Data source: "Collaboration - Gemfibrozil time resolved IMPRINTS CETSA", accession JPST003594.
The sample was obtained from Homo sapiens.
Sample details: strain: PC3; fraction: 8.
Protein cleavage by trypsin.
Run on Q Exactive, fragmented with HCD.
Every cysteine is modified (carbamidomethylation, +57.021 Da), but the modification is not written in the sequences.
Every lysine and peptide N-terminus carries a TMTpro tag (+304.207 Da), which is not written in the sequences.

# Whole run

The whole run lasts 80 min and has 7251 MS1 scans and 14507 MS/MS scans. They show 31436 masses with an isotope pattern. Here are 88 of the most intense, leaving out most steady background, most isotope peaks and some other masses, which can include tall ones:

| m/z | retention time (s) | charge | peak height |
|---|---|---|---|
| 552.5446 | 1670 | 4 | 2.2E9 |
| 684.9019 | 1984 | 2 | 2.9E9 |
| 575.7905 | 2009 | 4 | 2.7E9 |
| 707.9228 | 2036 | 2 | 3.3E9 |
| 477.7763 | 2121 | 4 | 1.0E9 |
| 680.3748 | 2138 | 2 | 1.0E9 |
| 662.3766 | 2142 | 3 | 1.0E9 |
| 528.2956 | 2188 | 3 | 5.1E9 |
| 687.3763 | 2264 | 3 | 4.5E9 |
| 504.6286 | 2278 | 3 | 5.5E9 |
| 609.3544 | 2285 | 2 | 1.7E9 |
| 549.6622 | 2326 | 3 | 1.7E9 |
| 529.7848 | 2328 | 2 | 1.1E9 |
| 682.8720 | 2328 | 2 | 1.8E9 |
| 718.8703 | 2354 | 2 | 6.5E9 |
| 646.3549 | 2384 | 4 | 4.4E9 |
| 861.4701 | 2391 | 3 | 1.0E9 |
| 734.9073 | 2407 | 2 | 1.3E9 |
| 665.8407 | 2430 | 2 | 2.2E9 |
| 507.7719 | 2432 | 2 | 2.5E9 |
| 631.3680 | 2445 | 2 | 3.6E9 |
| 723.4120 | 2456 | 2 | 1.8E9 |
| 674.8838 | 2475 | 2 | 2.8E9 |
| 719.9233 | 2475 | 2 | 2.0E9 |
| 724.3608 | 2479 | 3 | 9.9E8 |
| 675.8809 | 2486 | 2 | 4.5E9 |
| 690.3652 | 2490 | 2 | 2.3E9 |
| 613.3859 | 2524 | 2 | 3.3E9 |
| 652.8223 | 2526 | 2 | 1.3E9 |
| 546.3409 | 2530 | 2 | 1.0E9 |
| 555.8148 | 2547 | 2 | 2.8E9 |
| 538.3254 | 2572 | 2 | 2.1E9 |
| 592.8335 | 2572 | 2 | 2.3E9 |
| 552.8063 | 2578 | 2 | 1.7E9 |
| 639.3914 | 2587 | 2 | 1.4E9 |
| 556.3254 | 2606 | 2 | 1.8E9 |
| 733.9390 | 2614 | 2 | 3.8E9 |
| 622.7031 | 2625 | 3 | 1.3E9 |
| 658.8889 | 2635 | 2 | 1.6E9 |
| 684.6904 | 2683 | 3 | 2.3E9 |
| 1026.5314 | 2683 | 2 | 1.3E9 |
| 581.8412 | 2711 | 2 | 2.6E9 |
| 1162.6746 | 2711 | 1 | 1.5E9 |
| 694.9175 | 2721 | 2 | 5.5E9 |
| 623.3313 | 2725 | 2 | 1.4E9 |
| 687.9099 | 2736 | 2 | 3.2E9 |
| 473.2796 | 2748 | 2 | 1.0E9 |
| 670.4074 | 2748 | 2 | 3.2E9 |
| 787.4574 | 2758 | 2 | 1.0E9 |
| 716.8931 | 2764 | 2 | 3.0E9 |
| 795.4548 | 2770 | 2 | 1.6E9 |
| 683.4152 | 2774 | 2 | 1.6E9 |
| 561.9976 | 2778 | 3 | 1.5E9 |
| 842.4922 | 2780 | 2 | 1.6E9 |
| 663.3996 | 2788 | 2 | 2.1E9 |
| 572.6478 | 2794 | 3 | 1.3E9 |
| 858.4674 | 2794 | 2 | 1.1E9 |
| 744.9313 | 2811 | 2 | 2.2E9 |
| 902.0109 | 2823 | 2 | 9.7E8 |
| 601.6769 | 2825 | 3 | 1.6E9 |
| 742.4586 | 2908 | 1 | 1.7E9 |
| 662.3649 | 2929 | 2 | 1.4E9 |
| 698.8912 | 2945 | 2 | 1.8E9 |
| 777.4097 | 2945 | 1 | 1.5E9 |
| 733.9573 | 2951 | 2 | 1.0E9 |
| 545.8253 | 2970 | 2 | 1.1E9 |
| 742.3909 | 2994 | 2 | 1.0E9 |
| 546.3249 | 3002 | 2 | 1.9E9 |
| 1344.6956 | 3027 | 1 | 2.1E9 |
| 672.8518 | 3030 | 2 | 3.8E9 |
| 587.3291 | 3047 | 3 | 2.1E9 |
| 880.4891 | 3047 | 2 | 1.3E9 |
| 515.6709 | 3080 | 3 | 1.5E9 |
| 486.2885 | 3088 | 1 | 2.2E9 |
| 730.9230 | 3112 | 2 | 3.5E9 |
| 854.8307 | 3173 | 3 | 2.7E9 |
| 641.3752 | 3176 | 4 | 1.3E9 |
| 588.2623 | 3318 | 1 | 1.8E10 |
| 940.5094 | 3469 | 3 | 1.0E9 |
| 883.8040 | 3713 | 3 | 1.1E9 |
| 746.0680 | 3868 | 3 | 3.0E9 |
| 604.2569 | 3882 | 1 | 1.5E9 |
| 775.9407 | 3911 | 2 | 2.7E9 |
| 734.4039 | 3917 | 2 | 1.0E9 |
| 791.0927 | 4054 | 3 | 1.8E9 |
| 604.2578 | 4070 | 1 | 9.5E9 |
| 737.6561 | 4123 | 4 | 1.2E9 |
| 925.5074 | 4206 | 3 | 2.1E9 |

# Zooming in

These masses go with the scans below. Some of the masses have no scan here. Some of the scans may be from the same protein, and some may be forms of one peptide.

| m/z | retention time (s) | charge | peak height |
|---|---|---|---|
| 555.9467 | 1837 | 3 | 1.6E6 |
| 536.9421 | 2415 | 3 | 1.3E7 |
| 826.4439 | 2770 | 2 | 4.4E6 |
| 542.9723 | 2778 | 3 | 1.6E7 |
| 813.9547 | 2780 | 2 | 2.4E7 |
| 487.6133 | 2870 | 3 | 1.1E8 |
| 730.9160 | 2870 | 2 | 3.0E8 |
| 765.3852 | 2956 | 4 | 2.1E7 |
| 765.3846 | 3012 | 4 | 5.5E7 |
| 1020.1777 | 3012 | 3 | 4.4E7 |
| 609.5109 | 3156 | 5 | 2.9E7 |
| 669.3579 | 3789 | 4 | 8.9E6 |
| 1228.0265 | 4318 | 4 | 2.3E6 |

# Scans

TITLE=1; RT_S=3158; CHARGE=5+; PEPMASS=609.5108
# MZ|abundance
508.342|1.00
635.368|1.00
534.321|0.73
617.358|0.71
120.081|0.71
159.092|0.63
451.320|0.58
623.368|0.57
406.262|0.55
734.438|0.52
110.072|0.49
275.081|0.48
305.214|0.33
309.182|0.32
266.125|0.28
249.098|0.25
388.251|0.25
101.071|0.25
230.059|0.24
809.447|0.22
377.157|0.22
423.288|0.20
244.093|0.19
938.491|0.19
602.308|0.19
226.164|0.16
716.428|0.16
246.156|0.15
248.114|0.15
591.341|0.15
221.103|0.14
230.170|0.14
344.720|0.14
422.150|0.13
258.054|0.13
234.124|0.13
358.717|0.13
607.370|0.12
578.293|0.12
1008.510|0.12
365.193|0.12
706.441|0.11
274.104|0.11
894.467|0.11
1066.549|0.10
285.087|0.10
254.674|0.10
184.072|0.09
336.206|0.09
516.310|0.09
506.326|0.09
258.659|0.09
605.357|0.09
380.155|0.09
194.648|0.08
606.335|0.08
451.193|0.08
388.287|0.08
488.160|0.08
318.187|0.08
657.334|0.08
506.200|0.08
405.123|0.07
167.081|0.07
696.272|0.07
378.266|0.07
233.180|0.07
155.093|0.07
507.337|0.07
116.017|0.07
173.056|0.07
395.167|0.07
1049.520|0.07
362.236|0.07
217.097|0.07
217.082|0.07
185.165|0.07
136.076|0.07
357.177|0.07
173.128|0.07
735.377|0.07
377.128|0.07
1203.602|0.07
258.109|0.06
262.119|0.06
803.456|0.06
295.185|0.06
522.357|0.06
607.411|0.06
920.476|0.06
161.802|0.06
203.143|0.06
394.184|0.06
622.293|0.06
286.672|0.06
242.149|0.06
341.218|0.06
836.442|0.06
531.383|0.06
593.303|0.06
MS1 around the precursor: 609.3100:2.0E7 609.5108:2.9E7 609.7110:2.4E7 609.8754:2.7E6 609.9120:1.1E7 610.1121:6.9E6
Proposed sequence: TQTVCNFTDGALVQHQEWDGK with an M+1 precursor, probability 99%
Protein: Fatty acid-binding protein 5 (FABP5, Q01469) (or a close relative)
Explained peaks:
451.320	y1
226.164	y1++
508.342	y2
254.674	y2++
623.368	y3
809.447	y4
938.491	y5
1066.549	y6
1203.602	y7
602.308	y7++
836.442	y12++
406.262	b1
534.321	b2
635.368	b3
734.438	b4
894.467	b5
1008.510	b6
605.357	y3-H2O
920.476	y5-H2O
1049.520	y6-NH3
593.303	y7-H2O++
657.334	y8-H2O++
516.310	b2-H2O
617.358	b3-H2O
716.428	b4-H2O
378.266	a1
506.326	a2
607.370	a3
706.441	a4
173.056	int DG
217.082	int TD
234.124	int NF-CO
242.149	int GAL
244.093	int DGA
258.109	int QE
262.119	int NF
266.125	int QH
274.104	int TDG
275.081	int CN
341.218	int LVQ
357.177	int DGAL
365.193	int VQH
377.157	int HQE-H2O
394.184	int QHQ
395.167	int HQE
422.150	int CNF
101.071	imm. Q
110.072	imm. H
120.081	imm. F
159.092	imm. W
305.214	cleaved tag

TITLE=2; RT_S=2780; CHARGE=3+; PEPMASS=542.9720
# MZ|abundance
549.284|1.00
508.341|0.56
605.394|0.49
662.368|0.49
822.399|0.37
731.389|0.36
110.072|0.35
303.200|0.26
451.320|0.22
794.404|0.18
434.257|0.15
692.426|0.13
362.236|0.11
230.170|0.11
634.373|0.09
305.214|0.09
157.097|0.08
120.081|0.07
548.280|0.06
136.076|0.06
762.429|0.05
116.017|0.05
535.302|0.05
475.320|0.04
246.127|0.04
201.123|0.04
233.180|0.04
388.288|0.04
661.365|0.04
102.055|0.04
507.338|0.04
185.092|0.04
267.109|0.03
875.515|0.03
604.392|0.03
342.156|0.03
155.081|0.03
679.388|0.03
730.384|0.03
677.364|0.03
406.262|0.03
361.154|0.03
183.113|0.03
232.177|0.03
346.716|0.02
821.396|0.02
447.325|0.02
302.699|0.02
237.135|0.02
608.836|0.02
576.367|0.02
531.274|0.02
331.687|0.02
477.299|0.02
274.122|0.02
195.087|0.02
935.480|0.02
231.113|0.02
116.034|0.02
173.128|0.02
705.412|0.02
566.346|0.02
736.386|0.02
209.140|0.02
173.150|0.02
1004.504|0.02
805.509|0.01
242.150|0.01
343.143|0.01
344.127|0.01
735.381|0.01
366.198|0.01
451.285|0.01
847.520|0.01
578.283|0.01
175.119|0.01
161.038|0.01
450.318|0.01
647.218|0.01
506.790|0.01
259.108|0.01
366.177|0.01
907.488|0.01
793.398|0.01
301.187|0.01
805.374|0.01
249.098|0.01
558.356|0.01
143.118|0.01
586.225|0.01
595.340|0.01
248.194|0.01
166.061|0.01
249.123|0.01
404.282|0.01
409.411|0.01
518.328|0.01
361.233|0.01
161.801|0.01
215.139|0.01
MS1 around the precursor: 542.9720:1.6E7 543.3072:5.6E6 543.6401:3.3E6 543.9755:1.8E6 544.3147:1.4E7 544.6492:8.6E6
Proposed sequence: EDLCISPGK, probability 99%
Protein: Exosome complex component RRP43 (EXOSC8, Q96B26)
Explained peaks:
451.320	y1
508.341	y2
605.394	y3
303.200	y3++
692.426	y4
346.716	y4++
805.509	y5
434.257	b1
549.284	b2
662.368	b3
822.399	b4
935.480	b5
531.274	b2-H2O
1004.504	b6-H2O
406.262	a1
634.373	a3
794.404	a4
907.488	a5
155.081	int PG
157.097	int SP-CO
173.128	int IS-CO
183.113	int IS-H2O
185.092	int SP
201.123	int IS
246.127	int LC-CO
274.122	int LC
343.143	int CIS-H2O
361.154	int CIS
102.055	imm. E
305.214	cleaved tag

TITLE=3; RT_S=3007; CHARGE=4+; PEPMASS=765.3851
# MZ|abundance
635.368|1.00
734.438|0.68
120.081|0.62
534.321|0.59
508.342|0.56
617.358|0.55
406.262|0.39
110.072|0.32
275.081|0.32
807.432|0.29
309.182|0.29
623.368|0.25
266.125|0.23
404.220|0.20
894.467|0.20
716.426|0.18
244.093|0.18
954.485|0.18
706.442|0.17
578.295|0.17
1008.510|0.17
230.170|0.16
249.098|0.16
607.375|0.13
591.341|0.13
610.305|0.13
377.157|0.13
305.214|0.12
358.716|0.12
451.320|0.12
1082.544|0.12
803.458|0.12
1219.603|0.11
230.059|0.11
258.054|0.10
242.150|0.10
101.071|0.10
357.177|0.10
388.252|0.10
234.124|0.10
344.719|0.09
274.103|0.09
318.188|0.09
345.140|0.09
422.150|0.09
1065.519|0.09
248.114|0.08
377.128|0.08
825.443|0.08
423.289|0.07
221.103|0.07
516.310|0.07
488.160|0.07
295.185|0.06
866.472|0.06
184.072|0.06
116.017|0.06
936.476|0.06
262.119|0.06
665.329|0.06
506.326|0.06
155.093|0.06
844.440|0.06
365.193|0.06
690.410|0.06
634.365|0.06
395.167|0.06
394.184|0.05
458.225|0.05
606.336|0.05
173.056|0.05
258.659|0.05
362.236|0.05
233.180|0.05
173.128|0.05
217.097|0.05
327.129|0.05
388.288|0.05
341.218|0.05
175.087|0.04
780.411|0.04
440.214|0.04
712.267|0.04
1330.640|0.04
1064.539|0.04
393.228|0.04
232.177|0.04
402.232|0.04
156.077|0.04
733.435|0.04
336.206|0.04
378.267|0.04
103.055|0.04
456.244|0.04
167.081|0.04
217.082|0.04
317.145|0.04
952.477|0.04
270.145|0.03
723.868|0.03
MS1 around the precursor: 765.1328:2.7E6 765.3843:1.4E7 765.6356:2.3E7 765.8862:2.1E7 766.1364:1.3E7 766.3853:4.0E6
Proposed sequence: TQTVCNFTDGALVQHQEW[Oxidation]DGK, probability 90%
Protein: Fatty acid-binding protein 5 (FABP5, Q01469) (or a close relative)
Explained peaks:
451.320	y1
508.342	y2
623.368	y3
825.443	y4
954.485	y5
1082.544	y6
1219.603	y7
610.305	y7++
723.868	y9++
780.411	y10++
844.440	y12++
952.477	y14++
406.262	b1
534.321	b2
635.368	b3
734.438	b4
894.467	b5
1008.510	b6
606.336	y3-NH3
807.432	y4-H2O
404.220	y4-H2O++
936.476	y5-H2O
1064.539	y6-H2O
1065.519	y6-NH3
1330.640	y8-NH3
665.329	y8-H2O++
516.310	b2-H2O
617.358	b3-H2O
716.426	b4-H2O
378.267	a1
506.326	a2
607.375	a3
706.442	a4
866.472	a5
173.056	int DG
217.082	int TD
234.124	int NF-CO
242.150	int GAL
244.093	int DGA
262.119	int NF
266.125	int QH
274.103	int TDG
275.081	int CN
341.218	int LVQ
345.140	int TDGA
357.177	int DGAL
365.193	int VQH
377.157	int HQE-H2O
394.184	int QHQ
395.167	int HQE
422.150	int CNF
101.071	imm. Q
110.072	imm. H
120.081	imm. F
305.214	cleaved tag

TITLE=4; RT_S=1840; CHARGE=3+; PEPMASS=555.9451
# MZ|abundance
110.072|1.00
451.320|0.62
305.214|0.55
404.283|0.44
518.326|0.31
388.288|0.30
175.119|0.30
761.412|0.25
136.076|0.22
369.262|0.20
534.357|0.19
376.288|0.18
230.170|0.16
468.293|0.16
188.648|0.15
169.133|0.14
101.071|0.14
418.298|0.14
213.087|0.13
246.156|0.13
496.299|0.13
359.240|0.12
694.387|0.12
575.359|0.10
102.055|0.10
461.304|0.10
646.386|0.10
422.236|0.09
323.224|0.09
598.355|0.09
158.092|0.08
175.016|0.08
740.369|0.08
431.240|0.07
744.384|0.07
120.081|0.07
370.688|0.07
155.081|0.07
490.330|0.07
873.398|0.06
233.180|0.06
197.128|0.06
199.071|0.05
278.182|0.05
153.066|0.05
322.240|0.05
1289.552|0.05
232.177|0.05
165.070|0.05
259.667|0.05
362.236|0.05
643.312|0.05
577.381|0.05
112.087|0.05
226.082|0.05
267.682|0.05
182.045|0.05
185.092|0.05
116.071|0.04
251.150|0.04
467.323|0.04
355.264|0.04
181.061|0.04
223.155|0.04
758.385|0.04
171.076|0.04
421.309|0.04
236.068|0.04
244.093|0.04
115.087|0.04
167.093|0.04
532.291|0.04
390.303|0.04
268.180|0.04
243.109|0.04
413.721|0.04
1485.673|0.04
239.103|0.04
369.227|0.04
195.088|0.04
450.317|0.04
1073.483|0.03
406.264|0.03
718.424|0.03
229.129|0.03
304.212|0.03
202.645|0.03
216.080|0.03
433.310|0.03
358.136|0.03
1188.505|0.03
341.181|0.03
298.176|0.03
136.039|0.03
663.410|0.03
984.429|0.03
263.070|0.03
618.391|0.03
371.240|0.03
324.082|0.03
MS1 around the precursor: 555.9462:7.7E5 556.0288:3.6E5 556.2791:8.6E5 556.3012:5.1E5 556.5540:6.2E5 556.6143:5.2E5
Proposed sequence: VNQDM[Oxidation]CM[Oxidation]K, probability 99%
Protein: Lambda-crystallin homolog (CRYL1, Q9Y2S2)
Explained peaks:
451.320	y1
598.355	y2
758.385	y3
404.283	b1
518.326	b2
646.386	b3
761.412	b4
433.310	y1-H2O
534.357	y2-CH4SO
694.387	y3-CH4SO
744.384	b4-NH3
376.288	a1
490.330	a2
618.391	a3
358.136	int NQD
101.071	imm. Q
305.214	cleaved tag

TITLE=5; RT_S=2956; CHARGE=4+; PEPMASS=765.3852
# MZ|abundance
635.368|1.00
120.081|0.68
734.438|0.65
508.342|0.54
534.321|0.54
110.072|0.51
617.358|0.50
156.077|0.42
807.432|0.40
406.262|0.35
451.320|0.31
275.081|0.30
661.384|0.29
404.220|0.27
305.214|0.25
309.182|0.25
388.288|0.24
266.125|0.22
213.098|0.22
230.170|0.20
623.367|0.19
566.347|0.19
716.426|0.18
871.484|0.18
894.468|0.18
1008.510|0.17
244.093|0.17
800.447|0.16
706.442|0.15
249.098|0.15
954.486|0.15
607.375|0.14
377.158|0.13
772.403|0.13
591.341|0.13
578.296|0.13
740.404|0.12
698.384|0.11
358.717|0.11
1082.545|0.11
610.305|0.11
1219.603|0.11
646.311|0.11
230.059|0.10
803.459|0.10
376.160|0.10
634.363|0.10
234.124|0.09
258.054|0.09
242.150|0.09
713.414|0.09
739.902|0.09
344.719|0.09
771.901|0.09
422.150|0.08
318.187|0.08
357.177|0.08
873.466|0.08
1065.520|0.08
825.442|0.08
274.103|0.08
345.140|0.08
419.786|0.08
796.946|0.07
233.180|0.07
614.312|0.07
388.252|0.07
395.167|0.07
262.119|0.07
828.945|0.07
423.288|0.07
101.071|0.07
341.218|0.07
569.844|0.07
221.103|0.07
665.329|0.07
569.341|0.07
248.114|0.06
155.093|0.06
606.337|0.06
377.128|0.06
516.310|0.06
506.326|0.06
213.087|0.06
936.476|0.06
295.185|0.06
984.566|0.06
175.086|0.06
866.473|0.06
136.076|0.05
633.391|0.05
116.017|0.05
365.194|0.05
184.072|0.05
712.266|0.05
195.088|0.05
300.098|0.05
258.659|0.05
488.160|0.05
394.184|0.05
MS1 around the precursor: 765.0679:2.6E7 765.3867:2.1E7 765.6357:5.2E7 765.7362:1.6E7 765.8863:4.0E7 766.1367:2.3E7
The same precursor as scan 3. The peaks in common include that scan's y1, y2, y3, y4, y5, y6, y7 and y7++.
Proposed sequence: TQTVCNFTDGALVQHQEW[Oxidation]DGK, probability 90%
Protein: Fatty acid-binding protein 5 (FABP5, Q01469) (or a close relative)
Explained peaks:
451.320	y1
508.342	y2
623.367	y3
825.442	y4
954.486	y5
1082.545	y6
1219.603	y7
610.305	y7++
406.262	b1
534.321	b2
635.368	b3
734.438	b4
894.468	b5
1008.510	b6
606.337	y3-NH3
807.432	y4-H2O
404.220	y4-H2O++
936.476	y5-H2O
1065.520	y6-NH3
665.329	y8-H2O++
771.901	y10-NH3++
516.310	b2-H2O
617.358	b3-H2O
716.426	b4-H2O
506.326	a2
607.375	a3
706.442	a4
866.473	a5
234.124	int NF-CO
242.150	int GAL
244.093	int DGA
262.119	int NF
266.125	int QH
274.103	int TDG
275.081	int CN
341.218	int LVQ
345.140	int TDGA
357.177	int DGAL
365.194	int VQH
377.158	int HQE-H2O
394.184	int QHQ
395.167	int HQE
422.150	int CNF
101.071	imm. Q
110.072	imm. H
120.081	imm. F
305.214	cleaved tag
772.403	y10-NH3++ M+1

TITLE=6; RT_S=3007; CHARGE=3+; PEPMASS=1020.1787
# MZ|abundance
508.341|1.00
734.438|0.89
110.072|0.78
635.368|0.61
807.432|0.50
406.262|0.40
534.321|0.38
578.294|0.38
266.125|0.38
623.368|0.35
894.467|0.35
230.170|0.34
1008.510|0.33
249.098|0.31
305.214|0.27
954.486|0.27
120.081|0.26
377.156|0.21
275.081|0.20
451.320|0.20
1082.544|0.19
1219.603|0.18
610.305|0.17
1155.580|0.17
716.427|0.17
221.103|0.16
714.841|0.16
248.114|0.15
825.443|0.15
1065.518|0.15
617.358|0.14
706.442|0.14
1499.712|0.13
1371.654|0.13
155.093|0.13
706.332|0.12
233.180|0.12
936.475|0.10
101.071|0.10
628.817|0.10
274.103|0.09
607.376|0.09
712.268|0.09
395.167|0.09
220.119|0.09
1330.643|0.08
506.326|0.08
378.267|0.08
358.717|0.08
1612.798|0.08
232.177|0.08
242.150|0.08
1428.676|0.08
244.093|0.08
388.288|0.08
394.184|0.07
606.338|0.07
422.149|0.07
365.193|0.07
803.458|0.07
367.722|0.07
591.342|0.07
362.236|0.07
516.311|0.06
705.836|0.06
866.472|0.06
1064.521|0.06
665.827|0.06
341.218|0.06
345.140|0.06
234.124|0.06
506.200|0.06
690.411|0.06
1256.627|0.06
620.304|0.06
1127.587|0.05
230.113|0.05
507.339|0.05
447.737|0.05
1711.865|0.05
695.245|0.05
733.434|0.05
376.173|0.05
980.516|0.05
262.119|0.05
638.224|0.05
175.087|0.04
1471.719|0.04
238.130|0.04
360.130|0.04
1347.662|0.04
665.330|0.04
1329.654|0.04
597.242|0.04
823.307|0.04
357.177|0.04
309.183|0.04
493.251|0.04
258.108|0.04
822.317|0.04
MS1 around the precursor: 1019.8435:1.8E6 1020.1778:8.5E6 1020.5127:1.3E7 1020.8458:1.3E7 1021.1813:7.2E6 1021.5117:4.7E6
The same neutral mass as scan 5, at another charge. Recurring here: that scan's y1, y2, y3, y4, y5, y6, y7 and y7++.
Proposed sequence: TQTVCNFTDGALVQHQEW[Oxidation]DGK, probability 90%
Protein: Fatty acid-binding protein 5 (FABP5, Q01469) (or a close relative)
Explained peaks:
451.320	y1
508.341	y2
623.368	y3
825.443	y4
954.486	y5
1082.544	y6
1219.603	y7
610.305	y7++
1347.662	y8
406.262	b1
534.321	b2
635.368	b3
734.438	b4
894.467	b5
1008.510	b6
1155.580	b7
1256.627	b8
1371.654	b9
1428.676	b10
1499.712	b11
1612.798	b12
1711.865	b13
606.338	y3-NH3
807.432	y4-H2O
936.475	y5-H2O
1065.518	y6-NH3
1329.654	y8-H2O
1330.643	y8-NH3
665.330	y8-H2O++
665.827	y8-NH3++
516.311	b2-H2O
617.358	b3-H2O
716.427	b4-H2O
378.267	a1
506.326	a2
607.376	a3
706.442	a4
866.472	a5
980.516	a6
1127.587	a7
1471.719	a11
230.113	int QT
234.124	int NF-CO
238.130	int QH-CO
242.150	int GAL
244.093	int DGA
258.108	int QE
262.119	int NF
266.125	int QH
274.103	int TDG
275.081	int CN
341.218	int LVQ
345.140	int TDGA
357.177	int DGAL
365.193	int VQH
377.156	int HQE-H2O
394.184	int QHQ
395.167	int HQE
422.149	int CNF
493.251	int VQHQ
597.242	int HQEW[Oxidation]
101.071	imm. Q
110.072	imm. H
120.081	imm. F
305.214	cleaved tag

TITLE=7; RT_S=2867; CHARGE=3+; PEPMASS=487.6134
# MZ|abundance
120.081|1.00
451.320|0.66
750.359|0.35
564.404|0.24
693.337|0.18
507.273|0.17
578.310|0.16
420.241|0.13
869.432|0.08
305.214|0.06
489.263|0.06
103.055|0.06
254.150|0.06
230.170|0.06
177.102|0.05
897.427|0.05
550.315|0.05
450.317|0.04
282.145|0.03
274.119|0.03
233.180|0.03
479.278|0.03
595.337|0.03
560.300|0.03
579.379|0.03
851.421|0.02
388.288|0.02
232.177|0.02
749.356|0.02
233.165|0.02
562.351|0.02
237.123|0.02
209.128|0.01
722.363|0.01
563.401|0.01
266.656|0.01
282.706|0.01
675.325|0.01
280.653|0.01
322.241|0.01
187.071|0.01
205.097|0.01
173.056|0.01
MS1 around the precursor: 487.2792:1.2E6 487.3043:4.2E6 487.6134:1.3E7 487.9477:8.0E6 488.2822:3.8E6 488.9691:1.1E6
Proposed sequence: DSADGFLK, probability 99%
Protein: Serotransferrin (TF, Q29443, Bos taurus), a common contaminant
Explained peaks:
451.320	y1
564.404	y2
282.706	y2++
420.241	b1
507.273	b2
578.310	b3
693.337	b4
750.359	b5
897.427	b6
489.263	b2-H2O
560.300	b3-H2O
675.325	b4-H2O
479.278	a2
550.315	a3
722.363	a5
869.432	a6
173.056	int DG
177.102	int GF-CO
187.071	int AD
205.097	int GF
120.081	imm. F
305.214	cleaved tag

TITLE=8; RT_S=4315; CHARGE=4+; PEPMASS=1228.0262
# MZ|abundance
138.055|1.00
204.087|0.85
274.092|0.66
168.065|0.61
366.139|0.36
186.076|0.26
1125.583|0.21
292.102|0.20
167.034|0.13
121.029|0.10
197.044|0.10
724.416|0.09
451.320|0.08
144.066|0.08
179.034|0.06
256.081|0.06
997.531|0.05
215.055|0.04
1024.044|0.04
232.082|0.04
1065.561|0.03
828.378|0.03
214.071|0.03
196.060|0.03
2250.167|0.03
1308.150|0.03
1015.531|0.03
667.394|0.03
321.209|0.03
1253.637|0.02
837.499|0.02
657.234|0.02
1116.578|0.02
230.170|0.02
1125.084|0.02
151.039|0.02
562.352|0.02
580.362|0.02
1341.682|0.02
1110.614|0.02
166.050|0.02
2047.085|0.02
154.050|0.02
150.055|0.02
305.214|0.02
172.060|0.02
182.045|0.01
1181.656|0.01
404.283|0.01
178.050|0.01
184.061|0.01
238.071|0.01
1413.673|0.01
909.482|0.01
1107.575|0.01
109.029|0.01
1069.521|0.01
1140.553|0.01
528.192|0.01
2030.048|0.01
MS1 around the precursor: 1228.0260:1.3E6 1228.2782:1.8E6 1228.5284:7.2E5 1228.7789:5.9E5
Proposed sequence: N[Glycan:HexNAc5Hex6NeuAc3]SSLCALCIGSEK with an M+1 precursor, probability 90%
Protein: Serotransferrin (TF, Q29443, Bos taurus), a common contaminant
Explained peaks:
451.320	y1
580.362	y2
667.394	y3
724.416	y4
837.499	y5
997.531	y6
1110.614	y7
1181.656	y8
1341.682	y9
562.352	y2-H2O
138.055	HexNAc fragment
144.066	HexNAc fragment
168.065	HexNAc-2H2O
186.076	HexNAc-H2O
204.087	HexNAc
274.092	NeuAc-H2O
292.102	NeuAc
366.139	HexHexNAc
528.192	Hex2HexNAc
657.234	HexHexNAcNeuAc
1024.044	Y0++
1125.583	Y1++
1308.150	Y3++
2047.085	Y0
2250.167	Y1
305.214	cleaved tag

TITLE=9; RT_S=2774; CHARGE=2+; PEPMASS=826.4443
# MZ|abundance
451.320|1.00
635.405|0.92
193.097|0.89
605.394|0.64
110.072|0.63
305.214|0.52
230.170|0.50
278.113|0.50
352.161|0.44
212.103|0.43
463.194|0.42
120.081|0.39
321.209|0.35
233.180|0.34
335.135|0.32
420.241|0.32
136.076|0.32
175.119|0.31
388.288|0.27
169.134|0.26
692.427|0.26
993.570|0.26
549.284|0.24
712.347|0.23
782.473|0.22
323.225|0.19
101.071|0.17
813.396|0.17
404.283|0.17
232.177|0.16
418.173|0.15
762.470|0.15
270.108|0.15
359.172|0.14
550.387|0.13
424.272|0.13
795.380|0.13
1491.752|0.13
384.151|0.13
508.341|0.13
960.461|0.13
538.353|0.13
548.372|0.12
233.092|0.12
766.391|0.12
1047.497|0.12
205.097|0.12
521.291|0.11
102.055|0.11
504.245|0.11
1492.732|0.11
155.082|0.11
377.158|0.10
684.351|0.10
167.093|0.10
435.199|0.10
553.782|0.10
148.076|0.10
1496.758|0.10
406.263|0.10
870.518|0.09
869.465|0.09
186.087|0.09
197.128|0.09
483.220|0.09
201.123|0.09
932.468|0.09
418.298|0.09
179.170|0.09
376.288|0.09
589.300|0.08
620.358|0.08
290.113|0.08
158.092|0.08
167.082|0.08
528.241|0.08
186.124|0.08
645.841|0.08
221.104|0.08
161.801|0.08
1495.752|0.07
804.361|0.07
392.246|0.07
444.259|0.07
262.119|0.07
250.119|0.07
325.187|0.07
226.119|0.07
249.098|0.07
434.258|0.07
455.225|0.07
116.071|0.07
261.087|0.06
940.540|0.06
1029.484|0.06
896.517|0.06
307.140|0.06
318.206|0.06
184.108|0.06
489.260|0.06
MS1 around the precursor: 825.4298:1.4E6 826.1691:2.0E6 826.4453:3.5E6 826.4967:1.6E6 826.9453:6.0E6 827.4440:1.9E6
Proposed sequence: DEYTFSPGK, probability 99%
Protein: DNA topoisomerase 2-beta (TOP2B, Q02880)
Explained peaks:
451.320	y1
508.341	y2
605.394	y3
692.427	y4
940.540	y6
420.241	b1
549.284	b2
712.347	b3
813.396	b4
960.461	b5
1047.497	b6
795.380	b4-H2O
1029.484	b6-H2O
392.246	a1
521.291	a2
684.351	a3
932.468	a5
102.055	imm. E
120.081	imm. F
136.076	imm. Y
305.214	cleaved tag

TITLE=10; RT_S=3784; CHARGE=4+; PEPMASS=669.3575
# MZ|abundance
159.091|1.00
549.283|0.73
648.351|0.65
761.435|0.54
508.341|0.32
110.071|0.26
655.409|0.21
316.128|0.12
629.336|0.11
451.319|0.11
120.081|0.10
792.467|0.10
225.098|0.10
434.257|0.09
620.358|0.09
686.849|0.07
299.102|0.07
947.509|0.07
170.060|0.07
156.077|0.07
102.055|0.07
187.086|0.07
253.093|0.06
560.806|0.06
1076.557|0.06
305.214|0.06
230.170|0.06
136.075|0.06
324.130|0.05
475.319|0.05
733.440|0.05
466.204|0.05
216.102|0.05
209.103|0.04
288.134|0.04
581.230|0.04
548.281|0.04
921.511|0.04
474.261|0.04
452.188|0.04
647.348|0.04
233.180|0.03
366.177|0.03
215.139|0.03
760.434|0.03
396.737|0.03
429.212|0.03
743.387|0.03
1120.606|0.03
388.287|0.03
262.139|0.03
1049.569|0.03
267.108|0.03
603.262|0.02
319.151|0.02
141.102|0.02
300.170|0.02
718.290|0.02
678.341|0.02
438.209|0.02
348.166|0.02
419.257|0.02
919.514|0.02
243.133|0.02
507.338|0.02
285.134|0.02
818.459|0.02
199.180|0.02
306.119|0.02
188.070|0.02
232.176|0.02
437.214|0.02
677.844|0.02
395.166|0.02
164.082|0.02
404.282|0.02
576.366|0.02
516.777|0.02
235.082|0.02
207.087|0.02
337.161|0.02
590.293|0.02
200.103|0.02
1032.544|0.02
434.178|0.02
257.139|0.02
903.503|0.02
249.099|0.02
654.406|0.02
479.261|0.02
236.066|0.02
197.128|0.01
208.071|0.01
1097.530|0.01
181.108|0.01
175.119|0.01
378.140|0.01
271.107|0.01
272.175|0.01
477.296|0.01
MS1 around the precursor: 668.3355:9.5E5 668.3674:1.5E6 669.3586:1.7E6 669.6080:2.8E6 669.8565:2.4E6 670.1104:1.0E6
Proposed sequence: EDVIWELLN[Deamidated]HAQEHFGK, probability 99%
Protein: Serotransferrin (TF, Q29443, Bos taurus), a common contaminant
Explained peaks:
451.319	y1
508.341	y2
655.409	y3
792.467	y4
396.737	y4++
921.511	y5
1049.569	y6
1120.606	y7
560.806	y7++
629.336	y8++
686.849	y9++
743.387	y10++
434.257	b1
549.283	b2
648.351	b3
761.435	b4
947.509	b5
1076.557	b6
903.503	y5-H2O
1032.544	y6-NH3
516.777	y6-NH3++
677.844	y9-H2O++
678.341	y9-NH3++
620.358	a3
733.440	a4
919.514	a5
181.108	int HA-CO
200.103	int AQ
209.103	int HA
215.139	int EL-CO
225.098	int N[Deamidated]H-CO
243.133	int EL
249.099	int EH-H2O
253.093	int N[Deamidated]H
257.139	int HF-CO
267.108	int EH
272.175	int IW-CO
285.134	int HF
288.134	int WE-CO
300.170	int IW
316.128	int WE
324.130	int N[Deamidated]HA
337.161	int HAQ
366.177	int LN[Deamidated]H
395.166	int QEH
429.212	int IWE
437.214	int LN[Deamidated]HA
452.188	int N[Deamidated]HAQ
466.204	int HAQE
479.261	int LLN[Deamidated]H
102.055	imm. E
110.071	imm. H
120.081	imm. F
159.091	imm. W
305.214	cleaved tag

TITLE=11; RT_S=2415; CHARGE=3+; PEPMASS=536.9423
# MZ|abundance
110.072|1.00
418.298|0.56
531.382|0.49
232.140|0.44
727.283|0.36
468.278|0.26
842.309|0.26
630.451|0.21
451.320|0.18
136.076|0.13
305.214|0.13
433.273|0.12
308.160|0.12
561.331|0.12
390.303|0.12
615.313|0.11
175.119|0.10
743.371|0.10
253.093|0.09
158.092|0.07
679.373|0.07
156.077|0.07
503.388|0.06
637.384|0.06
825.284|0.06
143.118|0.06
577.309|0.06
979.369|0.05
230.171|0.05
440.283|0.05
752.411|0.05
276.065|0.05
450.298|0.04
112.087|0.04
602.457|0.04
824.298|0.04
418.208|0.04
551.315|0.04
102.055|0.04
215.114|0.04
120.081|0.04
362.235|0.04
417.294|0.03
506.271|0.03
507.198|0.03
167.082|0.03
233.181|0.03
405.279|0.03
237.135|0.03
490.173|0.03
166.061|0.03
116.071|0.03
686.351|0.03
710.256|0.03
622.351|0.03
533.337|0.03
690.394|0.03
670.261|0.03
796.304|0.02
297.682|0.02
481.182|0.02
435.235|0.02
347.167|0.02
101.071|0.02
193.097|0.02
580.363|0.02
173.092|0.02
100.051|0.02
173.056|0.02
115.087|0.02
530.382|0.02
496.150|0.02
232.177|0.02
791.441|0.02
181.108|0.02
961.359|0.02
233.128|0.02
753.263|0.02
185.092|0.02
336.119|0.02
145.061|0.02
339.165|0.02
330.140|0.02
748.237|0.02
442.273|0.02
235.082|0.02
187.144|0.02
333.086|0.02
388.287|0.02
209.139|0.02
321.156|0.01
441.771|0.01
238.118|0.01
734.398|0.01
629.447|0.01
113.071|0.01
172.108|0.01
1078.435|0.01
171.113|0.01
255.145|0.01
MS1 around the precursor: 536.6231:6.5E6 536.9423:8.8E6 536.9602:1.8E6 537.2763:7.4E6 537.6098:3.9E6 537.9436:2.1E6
Proposed sequence: LIVHN[Deamidated]GYCDGR, probability 99%
Protein: Retinol-binding protein 4 (RBP4, P02753)
Explained peaks:
175.119	y1
232.140	y2
347.167	y3
507.198	y4
670.261	y5
727.283	y6
842.309	y7
979.369	y8
1078.435	y9
418.298	b1
531.382	b2
630.451	b3
441.771	b5++
158.092	y1-NH3
215.114	y2-NH3
330.140	y3-NH3
490.173	y4-NH3
710.256	y6-NH3
824.298	y7-H2O
825.284	y7-NH3
961.359	y8-H2O
481.182	y8-H2O++
390.303	a1
503.388	a2
602.457	a3
145.061	int N[Deamidated]G-CO
173.056	int N[Deamidated]G
209.139	int VH-CO
237.135	int VH
253.093	int HN[Deamidated]
276.065	int CD
333.086	int CDG
336.119	int N[Deamidated]GY
496.150	int N[Deamidated]GYC
110.072	imm. H
112.087	imm. R-NH3
136.076	imm. Y
305.214	cleaved tag
442.273	b5++ M+1

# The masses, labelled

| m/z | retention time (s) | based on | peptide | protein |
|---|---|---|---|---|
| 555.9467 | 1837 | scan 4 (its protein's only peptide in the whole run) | VNQDM[Oxidation]CM[Oxidation]K | CRYL1 (rests on one peptide) |
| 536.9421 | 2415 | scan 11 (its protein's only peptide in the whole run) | LIVHN[Deamidated]GYCDGR | RBP4 (rests on one peptide) |
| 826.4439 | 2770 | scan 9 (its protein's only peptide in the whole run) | DEYTFSPGK | TOP2B (rests on one peptide) |
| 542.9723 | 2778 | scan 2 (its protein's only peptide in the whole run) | EDLCISPGK | EXOSC8 (rests on one peptide) |
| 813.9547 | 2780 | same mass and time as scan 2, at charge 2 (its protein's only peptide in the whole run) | EDLCISPGK | EXOSC8 (rests on one peptide) |
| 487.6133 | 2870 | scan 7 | DSADGFLK | TF of Bos taurus, a contaminant |
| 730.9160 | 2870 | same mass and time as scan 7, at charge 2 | DSADGFLK | TF of Bos taurus, a contaminant |
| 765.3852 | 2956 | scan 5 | TQTVCNFTDGALVQHQEW[Oxidation]DGK | FABP5 (or a close relative) |
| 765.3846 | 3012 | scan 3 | TQTVCNFTDGALVQHQEW[Oxidation]DGK | FABP5 (or a close relative) |
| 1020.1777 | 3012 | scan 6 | TQTVCNFTDGALVQHQEW[Oxidation]DGK | FABP5 (or a close relative) |
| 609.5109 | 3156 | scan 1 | TQTVCNFTDGALVQHQEWDGK with an M+1 precursor | FABP5 (or a close relative) |
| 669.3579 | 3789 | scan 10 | EDVIWELLN[Deamidated]HAQEHFGK | TF of Bos taurus, a contaminant |
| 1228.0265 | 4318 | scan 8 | N[Glycan:HexNAc5Hex6NeuAc3]SSLCALCIGSEK with an M+1 precursor | TF of Bos taurus, a contaminant |

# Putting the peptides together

- Scans 7, 8 and 10: 3 peptides of Serotransferrin (TF, Q29443, Bos taurus), a common contaminant. These scans cover residues 283-299, 320-327 and 514-526 of its 704 residues.